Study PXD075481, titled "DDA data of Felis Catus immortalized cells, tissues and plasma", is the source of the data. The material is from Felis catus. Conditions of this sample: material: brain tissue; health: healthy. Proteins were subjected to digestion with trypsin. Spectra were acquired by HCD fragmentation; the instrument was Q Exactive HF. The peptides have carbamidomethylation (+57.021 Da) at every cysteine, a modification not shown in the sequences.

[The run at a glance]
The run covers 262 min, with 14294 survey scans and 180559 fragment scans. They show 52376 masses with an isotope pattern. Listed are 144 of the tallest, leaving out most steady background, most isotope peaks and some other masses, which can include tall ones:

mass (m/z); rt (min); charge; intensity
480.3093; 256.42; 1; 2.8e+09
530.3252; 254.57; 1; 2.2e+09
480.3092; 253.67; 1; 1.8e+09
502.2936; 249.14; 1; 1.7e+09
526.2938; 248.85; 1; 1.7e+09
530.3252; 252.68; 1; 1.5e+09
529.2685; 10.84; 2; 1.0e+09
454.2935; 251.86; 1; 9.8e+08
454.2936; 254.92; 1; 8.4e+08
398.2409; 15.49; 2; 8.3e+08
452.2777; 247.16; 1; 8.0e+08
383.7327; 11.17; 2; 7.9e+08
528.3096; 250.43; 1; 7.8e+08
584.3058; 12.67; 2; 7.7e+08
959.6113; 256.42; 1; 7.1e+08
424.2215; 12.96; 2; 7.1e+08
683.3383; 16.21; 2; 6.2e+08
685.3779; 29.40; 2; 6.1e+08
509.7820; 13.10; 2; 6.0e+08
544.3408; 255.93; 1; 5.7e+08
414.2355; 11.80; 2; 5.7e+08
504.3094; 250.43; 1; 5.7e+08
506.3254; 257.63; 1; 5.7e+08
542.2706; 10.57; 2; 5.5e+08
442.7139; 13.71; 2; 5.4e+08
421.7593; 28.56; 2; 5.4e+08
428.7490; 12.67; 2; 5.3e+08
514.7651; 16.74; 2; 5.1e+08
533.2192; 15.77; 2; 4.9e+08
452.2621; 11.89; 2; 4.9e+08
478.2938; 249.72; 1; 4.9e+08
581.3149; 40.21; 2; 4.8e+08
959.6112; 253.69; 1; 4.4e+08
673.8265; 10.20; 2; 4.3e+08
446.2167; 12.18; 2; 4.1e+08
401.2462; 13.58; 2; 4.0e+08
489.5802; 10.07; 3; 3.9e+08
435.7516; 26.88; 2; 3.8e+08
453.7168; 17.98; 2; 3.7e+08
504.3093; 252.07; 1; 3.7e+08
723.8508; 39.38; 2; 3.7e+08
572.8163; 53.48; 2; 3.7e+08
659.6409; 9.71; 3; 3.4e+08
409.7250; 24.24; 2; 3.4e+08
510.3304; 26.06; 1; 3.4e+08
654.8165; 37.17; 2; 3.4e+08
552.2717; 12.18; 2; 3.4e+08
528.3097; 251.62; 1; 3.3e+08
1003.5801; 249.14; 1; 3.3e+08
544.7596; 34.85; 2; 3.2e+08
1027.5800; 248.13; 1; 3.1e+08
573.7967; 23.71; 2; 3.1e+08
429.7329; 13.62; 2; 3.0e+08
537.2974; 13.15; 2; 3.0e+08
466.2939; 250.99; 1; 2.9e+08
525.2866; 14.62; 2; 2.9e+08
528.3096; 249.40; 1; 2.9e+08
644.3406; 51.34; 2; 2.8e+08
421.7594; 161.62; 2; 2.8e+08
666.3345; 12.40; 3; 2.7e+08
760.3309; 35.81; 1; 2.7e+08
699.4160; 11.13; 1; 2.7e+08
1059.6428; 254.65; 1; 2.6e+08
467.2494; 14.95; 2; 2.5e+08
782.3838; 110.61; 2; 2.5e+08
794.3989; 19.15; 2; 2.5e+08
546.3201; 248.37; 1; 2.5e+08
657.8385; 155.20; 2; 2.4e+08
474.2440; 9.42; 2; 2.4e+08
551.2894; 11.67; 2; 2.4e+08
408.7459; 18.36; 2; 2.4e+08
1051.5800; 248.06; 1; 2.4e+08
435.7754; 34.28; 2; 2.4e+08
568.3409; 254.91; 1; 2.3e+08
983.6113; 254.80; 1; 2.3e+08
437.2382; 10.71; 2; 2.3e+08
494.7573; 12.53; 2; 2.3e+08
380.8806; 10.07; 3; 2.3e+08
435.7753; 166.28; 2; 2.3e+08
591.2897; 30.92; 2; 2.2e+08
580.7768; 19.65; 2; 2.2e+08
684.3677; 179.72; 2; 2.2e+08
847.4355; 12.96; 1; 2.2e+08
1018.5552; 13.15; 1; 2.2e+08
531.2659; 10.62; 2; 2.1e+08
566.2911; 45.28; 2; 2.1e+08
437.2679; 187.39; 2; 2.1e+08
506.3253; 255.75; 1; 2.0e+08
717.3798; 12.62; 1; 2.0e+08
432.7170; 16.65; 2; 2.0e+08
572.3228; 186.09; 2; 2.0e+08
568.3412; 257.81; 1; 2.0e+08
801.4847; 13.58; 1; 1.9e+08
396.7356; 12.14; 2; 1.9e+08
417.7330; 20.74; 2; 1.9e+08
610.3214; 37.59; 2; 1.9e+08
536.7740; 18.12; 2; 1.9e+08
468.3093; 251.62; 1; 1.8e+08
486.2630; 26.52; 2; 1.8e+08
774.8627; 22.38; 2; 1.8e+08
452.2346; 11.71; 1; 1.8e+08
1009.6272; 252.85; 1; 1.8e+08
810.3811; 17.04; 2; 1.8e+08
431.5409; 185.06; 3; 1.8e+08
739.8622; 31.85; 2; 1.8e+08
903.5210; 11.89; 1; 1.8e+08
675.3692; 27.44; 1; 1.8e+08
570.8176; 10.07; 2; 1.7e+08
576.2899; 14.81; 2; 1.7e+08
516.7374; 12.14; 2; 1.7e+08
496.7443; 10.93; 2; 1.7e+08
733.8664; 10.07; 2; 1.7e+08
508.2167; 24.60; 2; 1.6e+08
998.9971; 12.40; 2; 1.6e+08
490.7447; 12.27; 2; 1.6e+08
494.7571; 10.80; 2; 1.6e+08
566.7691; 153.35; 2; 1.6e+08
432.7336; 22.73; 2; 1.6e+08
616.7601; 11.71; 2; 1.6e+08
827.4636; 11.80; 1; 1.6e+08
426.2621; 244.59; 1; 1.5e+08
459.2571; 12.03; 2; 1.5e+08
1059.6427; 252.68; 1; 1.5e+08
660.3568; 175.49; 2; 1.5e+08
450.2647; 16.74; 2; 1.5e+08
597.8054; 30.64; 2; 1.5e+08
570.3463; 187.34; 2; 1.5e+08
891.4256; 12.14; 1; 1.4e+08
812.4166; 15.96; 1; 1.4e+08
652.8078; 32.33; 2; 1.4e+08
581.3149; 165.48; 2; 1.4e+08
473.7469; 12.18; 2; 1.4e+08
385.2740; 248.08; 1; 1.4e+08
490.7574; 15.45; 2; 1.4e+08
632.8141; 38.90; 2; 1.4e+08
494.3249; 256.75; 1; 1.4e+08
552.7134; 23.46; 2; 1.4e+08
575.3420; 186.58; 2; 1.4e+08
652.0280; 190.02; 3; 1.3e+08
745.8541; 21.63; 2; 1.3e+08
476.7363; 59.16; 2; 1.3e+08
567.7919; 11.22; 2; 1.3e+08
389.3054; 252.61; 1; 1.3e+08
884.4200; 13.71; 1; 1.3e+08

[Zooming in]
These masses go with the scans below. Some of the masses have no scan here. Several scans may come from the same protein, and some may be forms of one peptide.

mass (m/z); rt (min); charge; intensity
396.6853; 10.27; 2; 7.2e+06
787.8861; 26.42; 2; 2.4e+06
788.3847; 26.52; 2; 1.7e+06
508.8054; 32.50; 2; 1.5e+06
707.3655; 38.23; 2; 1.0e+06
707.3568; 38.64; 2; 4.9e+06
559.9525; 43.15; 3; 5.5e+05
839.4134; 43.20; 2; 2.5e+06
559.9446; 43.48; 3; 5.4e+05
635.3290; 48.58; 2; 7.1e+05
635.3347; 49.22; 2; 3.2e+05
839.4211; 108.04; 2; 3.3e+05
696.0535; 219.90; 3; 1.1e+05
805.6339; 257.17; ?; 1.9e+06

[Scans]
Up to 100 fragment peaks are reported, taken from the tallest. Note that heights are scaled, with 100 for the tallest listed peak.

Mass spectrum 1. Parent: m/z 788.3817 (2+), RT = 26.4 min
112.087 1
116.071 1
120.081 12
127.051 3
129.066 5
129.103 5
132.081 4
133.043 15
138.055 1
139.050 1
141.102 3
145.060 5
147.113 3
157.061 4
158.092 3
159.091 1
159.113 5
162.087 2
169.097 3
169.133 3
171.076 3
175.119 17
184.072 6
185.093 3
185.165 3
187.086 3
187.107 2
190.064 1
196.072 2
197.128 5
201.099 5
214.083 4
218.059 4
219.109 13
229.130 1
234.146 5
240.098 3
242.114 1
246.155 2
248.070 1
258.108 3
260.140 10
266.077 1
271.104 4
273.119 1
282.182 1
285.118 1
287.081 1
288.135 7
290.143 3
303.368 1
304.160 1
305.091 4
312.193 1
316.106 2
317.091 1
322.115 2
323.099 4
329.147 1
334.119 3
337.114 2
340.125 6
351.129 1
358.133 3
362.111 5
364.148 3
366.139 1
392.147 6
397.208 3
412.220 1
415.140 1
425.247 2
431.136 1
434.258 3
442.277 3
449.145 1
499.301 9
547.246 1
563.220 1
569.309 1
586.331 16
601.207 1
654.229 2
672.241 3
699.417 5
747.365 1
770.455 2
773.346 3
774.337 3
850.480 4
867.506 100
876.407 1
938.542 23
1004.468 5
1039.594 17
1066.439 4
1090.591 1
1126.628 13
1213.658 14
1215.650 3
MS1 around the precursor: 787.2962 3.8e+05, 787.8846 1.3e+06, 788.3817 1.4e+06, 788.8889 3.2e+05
Leading candidate: GSGCSSTAPALSGPVAR with an M+1 precursor
Probability correct: 99%
From: SEC7 domain-containing protein (ARFGEF3, A0ABI7WZY0)
Fragment matches:
867.506	y9+
938.542	y10+
175.119	y1+
1039.594	y11+
586.331	y6+
133.043	imm(C(cam))
1213.658	y13+
1126.628	y12+
499.301	y5+
184.072	b3-H2O+
699.417	y7+
145.060	b2+
197.128	internal PV
362.111	b4+
305.091	internal SGC
850.480	y9-NH3+
218.059	internal GC
169.097	internal AP
169.133	internal PV-CO
442.277	y4+
158.092	y1-NH3+
434.258	y9++
334.119	a4+
141.102	internal AP-CO
127.051	b2-H2O+
246.155	y2+
770.455	y8+
425.247	y4-NH3+
287.081	internal SGC-H2O
248.070	internal CS
449.145	b5+
112.087	imm(R-NH3)
190.064	internal GC-CO
282.182	internal PAL
431.136	b5-H2O+
229.130	y2-NH3+
242.114	internal SGP
569.309	y6-NH3+

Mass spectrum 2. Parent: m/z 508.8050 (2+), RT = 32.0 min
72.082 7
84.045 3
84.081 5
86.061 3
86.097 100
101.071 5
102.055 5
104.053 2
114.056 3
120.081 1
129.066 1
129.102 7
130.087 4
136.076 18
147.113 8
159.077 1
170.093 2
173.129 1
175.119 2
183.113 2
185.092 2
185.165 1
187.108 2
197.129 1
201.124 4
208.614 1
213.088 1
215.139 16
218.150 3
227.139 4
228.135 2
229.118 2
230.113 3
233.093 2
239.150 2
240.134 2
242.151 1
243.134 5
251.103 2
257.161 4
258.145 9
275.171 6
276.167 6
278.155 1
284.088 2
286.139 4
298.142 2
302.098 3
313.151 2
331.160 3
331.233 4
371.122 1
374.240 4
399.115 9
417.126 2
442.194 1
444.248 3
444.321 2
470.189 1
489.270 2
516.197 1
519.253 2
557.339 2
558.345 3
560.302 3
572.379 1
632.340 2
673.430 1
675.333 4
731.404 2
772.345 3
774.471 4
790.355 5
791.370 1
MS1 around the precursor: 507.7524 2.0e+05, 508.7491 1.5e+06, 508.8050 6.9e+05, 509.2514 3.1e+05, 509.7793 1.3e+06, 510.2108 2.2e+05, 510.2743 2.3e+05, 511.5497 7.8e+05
Leading candidate: LETTLALQK
Probability correct: 60%
Lower-ranked matches: LETTQILAK, probability 10%
Fragment matches, taking the likeliest candidate:
86.097	imm(L/I)
215.139	a2+
258.145	y2-NH3+
147.113	y1+
129.102	y1-H2O+
275.171	y2+
243.134	b2+
102.055	imm(E)
84.081	imm(K-NH3)
101.071	imm(Q)
257.161	y2-H2O+
774.471	y7+
130.087	y1-NH3+
84.045	imm(E-H2O)
673.430	y6+
242.151	internal LQ
572.379	y5+

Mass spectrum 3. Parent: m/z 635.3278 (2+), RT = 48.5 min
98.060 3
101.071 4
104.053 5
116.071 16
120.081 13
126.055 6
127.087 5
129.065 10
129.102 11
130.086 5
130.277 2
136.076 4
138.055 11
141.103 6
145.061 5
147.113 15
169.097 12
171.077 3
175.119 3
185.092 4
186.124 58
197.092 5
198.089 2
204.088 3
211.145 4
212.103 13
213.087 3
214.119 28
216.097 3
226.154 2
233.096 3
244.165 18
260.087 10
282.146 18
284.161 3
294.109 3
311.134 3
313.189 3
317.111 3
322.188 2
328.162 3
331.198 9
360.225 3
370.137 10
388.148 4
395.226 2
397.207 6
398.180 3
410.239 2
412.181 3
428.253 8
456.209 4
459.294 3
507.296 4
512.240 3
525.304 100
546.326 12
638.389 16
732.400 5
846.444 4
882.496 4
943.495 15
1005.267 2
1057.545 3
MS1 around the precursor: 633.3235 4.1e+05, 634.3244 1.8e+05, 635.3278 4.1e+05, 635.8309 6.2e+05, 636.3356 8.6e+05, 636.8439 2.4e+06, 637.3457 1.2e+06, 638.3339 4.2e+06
Leading candidate: AGSGDMLLPPSPK
Probability correct: 99%
From: SEC7 domain-containing protein (ARFGEF3, A0ABI7WZY0)
Fragment matches:
525.304	y5+
282.146	internal PPS
244.165	y2+
638.389	y6+
147.113	y1+
129.102	y1-H2O+
129.065	b2+
370.137	b5-H2O+
260.087	internal SGD
331.198	y3+
428.253	y4+
104.053	imm(M)
130.086	y1-NH3+
388.148	b5+
101.071	a2+
882.496	y8+
507.296	y5-H2O+
317.111	internal GSGD
216.097	b3+
313.189	y3-H2O+
410.239	y4-H2O+
226.154	y2-H2O+
395.226	internal LPPS
198.089	b3-H2O+

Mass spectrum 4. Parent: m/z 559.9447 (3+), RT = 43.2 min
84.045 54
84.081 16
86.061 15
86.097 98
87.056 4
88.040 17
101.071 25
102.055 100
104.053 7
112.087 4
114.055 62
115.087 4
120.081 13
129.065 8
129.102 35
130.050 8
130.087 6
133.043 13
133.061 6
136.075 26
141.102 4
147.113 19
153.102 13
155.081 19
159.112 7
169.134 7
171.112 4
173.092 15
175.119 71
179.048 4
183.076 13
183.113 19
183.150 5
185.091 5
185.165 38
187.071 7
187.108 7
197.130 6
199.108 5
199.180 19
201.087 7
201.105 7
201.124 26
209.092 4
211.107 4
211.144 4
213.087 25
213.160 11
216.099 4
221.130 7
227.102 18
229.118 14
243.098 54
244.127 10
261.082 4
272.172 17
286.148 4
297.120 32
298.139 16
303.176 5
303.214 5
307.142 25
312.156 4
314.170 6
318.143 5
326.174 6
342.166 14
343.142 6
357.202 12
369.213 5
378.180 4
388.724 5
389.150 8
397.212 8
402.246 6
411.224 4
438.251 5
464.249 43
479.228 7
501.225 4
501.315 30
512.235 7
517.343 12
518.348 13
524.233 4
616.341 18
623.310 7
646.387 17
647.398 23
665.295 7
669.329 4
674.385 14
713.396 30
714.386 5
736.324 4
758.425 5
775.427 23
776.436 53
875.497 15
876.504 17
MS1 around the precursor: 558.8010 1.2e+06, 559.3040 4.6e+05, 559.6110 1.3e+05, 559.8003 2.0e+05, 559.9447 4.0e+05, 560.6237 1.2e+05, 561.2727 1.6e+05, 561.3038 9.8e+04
Leading candidate: VPEPEAVDQPDVVQR
Probability correct: 90%
From: SEC7 domain-containing protein (ARFGEF3, A0ABI7WZY0)
Fragment matches:
102.055	imm(E)
175.119	y1+
84.045	imm(E-H2O)
713.396	y6+
501.315	y4+
101.071	imm(Q)
616.341	y5+
88.040	imm(D)
357.202	y6++
623.310	b6+
169.134	a2+
197.130	b2+
402.246	y3+
326.174	b3+
303.176	y2+
286.148	y2-NH3+
112.087	imm(R-NH3)

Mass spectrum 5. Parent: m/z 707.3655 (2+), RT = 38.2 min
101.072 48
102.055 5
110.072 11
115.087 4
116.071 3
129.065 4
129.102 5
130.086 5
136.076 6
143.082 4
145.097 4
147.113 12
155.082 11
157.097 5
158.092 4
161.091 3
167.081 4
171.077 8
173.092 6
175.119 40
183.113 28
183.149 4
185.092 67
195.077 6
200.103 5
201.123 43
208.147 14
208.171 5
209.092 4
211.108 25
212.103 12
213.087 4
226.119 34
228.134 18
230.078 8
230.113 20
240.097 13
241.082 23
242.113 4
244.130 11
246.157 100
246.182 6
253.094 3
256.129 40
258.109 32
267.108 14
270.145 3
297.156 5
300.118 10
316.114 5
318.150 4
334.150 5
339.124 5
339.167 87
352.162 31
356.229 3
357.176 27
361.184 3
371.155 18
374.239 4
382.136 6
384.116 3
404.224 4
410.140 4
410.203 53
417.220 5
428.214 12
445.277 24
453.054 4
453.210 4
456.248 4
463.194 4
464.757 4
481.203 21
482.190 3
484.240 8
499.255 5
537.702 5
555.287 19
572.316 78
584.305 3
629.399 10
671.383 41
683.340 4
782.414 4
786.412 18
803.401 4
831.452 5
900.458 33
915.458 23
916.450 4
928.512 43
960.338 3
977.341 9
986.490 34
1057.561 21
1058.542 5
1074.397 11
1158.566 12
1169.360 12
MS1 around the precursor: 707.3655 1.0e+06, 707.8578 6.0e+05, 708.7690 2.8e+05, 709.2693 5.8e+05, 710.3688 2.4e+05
Leading candidate: EVQEPSDAIAQVK
Probability correct: 90%
Lower-ranked matches: EQVEPSDAIAQVK, probability 5%
From: SEC7 domain-containing protein (ARFGEF3, A0ABI7WZY0)
Fragment matches, taking the likeliest candidate:
339.167	b3-H2O+
101.072	imm(Q)
201.123	a2+
928.512	y9+
357.176	b3+
211.108	b2-H2O+
445.277	y4+
1057.561	y10+
371.155	internal PSDA
147.113	y1+
629.399	y6+
300.118	internal PSD
484.240	internal PSDAI
246.182	y2+
130.086	y1-NH3+
831.452	y8+
129.102	y1-H2O+
102.055	a1+
374.239	y3+
464.757	y9++
456.248	y9-NH3++
584.305	y11-H2O++
356.229	y3-H2O+

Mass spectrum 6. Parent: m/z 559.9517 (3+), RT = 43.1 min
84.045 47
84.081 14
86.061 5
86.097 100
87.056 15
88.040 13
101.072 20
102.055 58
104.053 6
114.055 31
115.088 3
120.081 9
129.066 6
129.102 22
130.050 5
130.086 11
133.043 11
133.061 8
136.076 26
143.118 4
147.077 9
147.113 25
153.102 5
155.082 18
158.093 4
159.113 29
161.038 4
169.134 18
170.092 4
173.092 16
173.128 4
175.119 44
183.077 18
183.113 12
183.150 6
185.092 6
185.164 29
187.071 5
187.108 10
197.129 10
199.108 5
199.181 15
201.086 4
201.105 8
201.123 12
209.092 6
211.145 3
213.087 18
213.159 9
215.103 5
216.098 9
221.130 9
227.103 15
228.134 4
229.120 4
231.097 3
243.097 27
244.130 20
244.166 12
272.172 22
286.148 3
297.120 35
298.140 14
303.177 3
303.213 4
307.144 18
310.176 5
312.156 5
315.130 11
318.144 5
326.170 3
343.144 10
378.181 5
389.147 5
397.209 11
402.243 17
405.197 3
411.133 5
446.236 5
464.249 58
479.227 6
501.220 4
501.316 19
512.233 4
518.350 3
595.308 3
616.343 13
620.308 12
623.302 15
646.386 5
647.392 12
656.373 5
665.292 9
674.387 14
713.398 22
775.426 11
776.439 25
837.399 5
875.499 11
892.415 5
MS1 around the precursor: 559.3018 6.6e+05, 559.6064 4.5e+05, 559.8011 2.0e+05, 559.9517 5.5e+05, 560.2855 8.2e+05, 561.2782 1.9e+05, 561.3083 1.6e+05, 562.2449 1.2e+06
The same precursor as scan 4 and at about the same time. The peaks in common include scan 4's b3+, b6+, y1+, y2+, y3+, y4+, y5+ and y6+.
Leading candidate: VPEPEAVDQPDVVQR
Probability correct: 90%
From: SEC7 domain-containing protein (ARFGEF3, A0ABI7WZY0)
Fragment matches:
102.055	imm(E)
84.045	imm(E-H2O)
175.119	y1+
713.398	y6+
101.072	imm(Q)
501.316	y4+
169.134	a2+
402.243	y3+
623.302	b6+
88.040	imm(D)
616.343	y5+
197.129	b2+
837.399	b8+
158.093	y1-NH3+
595.308	a6+
286.148	y2-NH3+
326.170	b3+
303.177	y2+

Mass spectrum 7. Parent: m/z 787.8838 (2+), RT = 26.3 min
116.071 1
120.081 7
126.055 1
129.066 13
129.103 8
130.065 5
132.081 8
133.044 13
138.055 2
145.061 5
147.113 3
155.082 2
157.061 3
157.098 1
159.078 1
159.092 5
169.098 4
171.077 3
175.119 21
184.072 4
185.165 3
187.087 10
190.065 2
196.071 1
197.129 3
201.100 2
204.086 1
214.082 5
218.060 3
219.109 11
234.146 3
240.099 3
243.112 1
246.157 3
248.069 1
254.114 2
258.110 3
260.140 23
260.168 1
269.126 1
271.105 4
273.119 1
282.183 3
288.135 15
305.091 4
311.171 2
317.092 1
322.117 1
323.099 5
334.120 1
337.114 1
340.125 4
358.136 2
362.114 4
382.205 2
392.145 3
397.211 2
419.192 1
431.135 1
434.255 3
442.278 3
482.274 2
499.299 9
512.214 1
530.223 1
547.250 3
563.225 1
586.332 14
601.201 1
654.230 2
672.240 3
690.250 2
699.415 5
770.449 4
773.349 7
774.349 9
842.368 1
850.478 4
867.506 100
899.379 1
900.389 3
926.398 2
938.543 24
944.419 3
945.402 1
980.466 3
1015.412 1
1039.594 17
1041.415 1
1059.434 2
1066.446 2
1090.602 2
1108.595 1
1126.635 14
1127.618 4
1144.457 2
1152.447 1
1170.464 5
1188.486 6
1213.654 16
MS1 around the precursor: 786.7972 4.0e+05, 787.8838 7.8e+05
Leading candidate: GSGCSSTAPALSGPVAR
Probability correct: 99%
From: SEC7 domain-containing protein (ARFGEF3, A0ABI7WZY0)
Fragment matches:
867.506	y9+
938.543	y10+
175.119	y1+
1039.594	y11+
1213.654	y13+
586.332	y6+
133.044	imm(C(cam))
499.299	y5+
145.061	b2+
699.415	y7+
770.449	y8+
305.091	internal SGC
362.114	b4+
184.072	b3-H2O+
169.098	internal AP
850.478	y9-NH3+
197.129	internal PV
218.060	internal GC
246.157	y2+
434.255	y9++
442.278	y4+
282.183	internal PAL
190.065	internal GC-CO
482.274	y5-NH3+
155.082	internal GP
690.250	b8-H2O+
248.069	internal CS
334.120	a4+
431.135	b5-H2O+

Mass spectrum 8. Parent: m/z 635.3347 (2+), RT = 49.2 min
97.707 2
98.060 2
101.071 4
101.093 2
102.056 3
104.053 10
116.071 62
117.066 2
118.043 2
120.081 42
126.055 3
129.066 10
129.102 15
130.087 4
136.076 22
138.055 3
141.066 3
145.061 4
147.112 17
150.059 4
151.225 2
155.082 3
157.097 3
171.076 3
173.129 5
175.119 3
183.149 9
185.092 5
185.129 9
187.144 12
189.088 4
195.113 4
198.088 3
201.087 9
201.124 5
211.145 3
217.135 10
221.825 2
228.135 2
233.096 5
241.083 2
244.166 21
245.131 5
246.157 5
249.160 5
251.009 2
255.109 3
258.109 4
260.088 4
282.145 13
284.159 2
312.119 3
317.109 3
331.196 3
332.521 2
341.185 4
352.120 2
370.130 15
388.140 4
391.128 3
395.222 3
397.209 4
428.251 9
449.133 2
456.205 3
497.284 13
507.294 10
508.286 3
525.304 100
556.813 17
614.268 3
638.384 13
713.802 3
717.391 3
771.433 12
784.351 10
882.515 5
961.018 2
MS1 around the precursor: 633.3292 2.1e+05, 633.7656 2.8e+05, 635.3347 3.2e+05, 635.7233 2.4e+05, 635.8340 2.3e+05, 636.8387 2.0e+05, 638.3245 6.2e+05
The same precursor as scan 3. Shared peaks include that scan's b5+, y1+, y2+, y3+, y4+, y5+, y6+ and y8+.
Leading candidate: AGSGDMLLPPSPK
Probability correct: 99%
From: SEC7 domain-containing protein (ARFGEF3, A0ABI7WZY0)
Fragment matches:
525.304	y5+
244.166	y2+
147.112	y1+
129.102	y1-H2O+
370.130	b5-H2O+
638.384	y6+
282.145	internal PPS
507.294	y5-H2O+
129.066	b2+
104.053	imm(M)
428.251	y4+
882.515	y8+
101.071	a2+
388.140	b5+
130.087	y1-NH3+
260.088	internal SGD
331.196	y3+
255.109	b4-H2O+
391.128	internal SGDM
614.268	b7-H2O+
508.286	y5-NH3+
317.109	internal GSGD
198.088	b3-H2O+

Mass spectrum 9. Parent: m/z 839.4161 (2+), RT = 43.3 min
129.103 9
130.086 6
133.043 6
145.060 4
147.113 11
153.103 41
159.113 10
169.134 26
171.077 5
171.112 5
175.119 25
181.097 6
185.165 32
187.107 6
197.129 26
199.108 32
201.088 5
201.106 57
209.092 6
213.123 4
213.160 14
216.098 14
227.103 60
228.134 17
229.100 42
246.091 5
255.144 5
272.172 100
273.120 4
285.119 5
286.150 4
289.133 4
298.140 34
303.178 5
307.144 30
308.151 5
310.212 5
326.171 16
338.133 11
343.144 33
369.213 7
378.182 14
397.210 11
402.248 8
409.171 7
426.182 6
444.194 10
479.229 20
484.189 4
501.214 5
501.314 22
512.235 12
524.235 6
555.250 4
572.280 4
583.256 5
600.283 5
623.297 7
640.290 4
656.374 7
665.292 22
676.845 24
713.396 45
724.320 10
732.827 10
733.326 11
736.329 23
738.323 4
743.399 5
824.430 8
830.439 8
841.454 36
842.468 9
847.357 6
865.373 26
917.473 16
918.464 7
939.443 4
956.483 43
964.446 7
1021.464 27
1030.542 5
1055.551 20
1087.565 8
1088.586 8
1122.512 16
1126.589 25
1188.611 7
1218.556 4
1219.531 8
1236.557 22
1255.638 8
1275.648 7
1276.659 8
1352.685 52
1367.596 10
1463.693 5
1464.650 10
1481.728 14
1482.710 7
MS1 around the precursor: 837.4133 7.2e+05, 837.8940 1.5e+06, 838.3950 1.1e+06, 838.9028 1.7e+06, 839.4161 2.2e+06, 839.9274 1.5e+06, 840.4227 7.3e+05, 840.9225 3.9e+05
Same neutral mass as scan 4, at another charge and at about the same time. The peaks in common include scan 4's b2+, b3+, y1+, y2+, y3+, y4+ and y6+.
Leading candidate: VPEPEAVDQPDVVQR
Probability correct: 90%
From: SEC7 domain-containing protein (ARFGEF3, A0ABI7WZY0)
Fragment matches:
1352.685	y12+
713.396	y6+
956.483	y8+
841.454	y7+
298.140	internal PEA
169.134	a2+
197.129	b2+
1126.589	y10+
175.119	y1+
676.845	y12++
501.314	y4+
1055.551	y9+
326.171	b3+
1481.728	y13+
512.235	internal PEAVD
397.210	internal PEAV
824.430	y7-NH3+
1255.638	y11+
402.248	y3+
524.235	internal PEPEA
303.178	y2+
286.150	y2-NH3+

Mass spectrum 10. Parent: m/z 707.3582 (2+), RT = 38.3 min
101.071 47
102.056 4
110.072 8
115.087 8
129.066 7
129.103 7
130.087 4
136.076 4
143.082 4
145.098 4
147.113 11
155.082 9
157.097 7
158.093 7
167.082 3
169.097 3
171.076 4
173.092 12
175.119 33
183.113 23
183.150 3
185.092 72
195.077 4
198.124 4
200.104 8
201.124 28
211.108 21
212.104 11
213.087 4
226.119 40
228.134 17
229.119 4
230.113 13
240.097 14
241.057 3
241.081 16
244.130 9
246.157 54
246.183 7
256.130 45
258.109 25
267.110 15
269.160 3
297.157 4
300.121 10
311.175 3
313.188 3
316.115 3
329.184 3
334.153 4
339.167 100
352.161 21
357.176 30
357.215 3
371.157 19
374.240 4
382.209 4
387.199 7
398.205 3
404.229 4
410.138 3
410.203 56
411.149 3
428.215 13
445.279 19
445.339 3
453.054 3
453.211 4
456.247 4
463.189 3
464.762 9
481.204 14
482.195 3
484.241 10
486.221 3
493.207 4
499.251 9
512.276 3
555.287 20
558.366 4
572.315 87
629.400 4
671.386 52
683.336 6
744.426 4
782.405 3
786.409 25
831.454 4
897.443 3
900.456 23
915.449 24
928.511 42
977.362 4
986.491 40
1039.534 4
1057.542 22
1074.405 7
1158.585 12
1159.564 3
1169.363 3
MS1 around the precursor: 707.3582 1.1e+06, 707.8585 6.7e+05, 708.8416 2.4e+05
The same precursor as scan 5 and at about the same time. Shared peaks include that scan's y2+, y3+, y4+, y6+, y8+, y9+, y9++ and y10+.
Leading candidate: EVQEPSDAIAQVK
Probability correct: 99%
From: SEC7 domain-containing protein (ARFGEF3, A0ABI7WZY0)
Fragment matches:
339.167	b3-H2O+
101.071	imm(Q)
928.511	y9+
357.176	b3+
201.124	a2+
1057.542	y10+
211.108	b2-H2O+
445.279	y4+
371.157	internal PSDA
147.113	y1+
300.121	internal PSD
484.241	internal PSDAI
464.762	y9++
129.103	y1-H2O+
246.183	y2+
130.087	y1-NH3+
1039.534	y10-H2O+
229.119	b2+
558.366	y5+
374.240	y3+
629.400	y6+
102.056	a1+
456.247	y9-NH3++
831.454	y8+
744.426	y7+
357.215	y3-NH3+
329.184	a3+
486.221	b4+
313.188	internal IAQ

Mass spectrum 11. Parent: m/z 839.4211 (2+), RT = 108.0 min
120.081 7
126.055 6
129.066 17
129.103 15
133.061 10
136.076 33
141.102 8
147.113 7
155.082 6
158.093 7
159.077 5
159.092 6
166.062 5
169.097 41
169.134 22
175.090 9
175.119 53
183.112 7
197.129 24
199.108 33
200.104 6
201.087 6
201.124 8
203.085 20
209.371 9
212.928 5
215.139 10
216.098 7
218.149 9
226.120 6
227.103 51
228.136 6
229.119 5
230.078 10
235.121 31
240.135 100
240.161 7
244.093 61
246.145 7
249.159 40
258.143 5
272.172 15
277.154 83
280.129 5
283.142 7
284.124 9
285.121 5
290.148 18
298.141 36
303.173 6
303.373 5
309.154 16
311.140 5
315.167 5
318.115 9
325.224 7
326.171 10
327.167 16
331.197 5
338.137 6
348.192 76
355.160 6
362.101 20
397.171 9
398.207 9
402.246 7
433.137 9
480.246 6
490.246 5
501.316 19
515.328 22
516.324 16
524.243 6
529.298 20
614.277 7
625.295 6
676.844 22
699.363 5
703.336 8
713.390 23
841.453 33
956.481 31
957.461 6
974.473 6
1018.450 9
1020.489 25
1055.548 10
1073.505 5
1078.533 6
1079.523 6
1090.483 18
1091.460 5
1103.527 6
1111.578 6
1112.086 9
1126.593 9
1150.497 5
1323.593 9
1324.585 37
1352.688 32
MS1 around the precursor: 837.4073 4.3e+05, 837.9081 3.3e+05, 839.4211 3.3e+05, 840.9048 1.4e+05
The same neutral mass as scan 6, in a different charge state, but 65 min later. Shared peaks include that scan's b2+, b3+, y1+, y3+, y4+ and y6+.
Leading candidate: VPEPEAVDQPDVVQR
Probability correct: 99%
From: SEC7 domain-containing protein (ARFGEF3, A0ABI7WZY0)
Fragment matches:
175.119	y1+
841.453	y7+
1352.688	y12+
956.481	y8+
197.129	b2+
713.390	y6+
676.844	y12++
169.134	a2+
501.316	y4+
326.171	b3+
1055.548	y9+
1126.593	y10+
402.246	y3+
158.093	y1-NH3+

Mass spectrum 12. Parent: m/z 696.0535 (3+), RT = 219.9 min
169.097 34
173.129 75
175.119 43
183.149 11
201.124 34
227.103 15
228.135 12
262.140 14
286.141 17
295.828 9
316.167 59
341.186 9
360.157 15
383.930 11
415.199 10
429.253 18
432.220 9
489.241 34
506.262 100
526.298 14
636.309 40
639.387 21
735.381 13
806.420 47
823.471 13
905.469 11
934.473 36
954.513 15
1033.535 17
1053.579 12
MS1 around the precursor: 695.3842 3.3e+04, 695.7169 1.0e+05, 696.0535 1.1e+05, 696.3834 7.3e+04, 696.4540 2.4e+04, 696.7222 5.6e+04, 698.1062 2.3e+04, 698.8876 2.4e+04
Leading candidate: PAFIPLPSMVVQAVFGQER
Probability correct: 99%
From: Short chain dehydrogenase/reductase family 39U member 1 (SDR39U1, A0ABI7Y8B1)
Fragment matches:
316.167	b3+
806.420	y7+
175.119	y1+
636.309	y5+
934.473	y8+
489.241	y4+
169.097	b2+
639.387	b6+
429.253	b4+
1033.535	y9+
954.513	b9+
526.298	b5+
735.381	y6+
823.471	b8+
228.135	internal VQ
1053.579	b10+
415.199	y3-NH3+
432.220	y3+

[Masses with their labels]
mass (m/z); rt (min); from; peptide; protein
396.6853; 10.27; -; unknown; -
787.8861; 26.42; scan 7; GSGCSSTAPALSGPVAR; ARFGEF3
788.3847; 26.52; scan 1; GSGCSSTAPALSGPVAR with an M+1 precursor; ARFGEF3
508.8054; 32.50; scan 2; LETTLALQK (uncertain); -
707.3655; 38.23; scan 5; EVQEPSDAIAQVK; ARFGEF3
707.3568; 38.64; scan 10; EVQEPSDAIAQVK; ARFGEF3
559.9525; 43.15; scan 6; VPEPEAVDQPDVVQR; ARFGEF3
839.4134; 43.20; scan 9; VPEPEAVDQPDVVQR; ARFGEF3
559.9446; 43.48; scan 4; VPEPEAVDQPDVVQR; ARFGEF3
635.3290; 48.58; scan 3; AGSGDMLLPPSPK; ARFGEF3
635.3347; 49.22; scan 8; AGSGDMLLPPSPK; ARFGEF3
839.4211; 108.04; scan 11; VPEPEAVDQPDVVQR; ARFGEF3
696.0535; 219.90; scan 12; PAFIPLPSMVVQAVFGQER; SDR39U1
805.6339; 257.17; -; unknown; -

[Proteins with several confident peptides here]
- Scans 1, 3, 4, 5, 6, 7, 8, 9, 10 and 11: 4 peptides of SEC7 domain-containing protein (ARFGEF3, A0ABI7WZY0). These scans cover residues 348-364, 595-609, 999-1011 and 2025-2037 of its 2221 residues.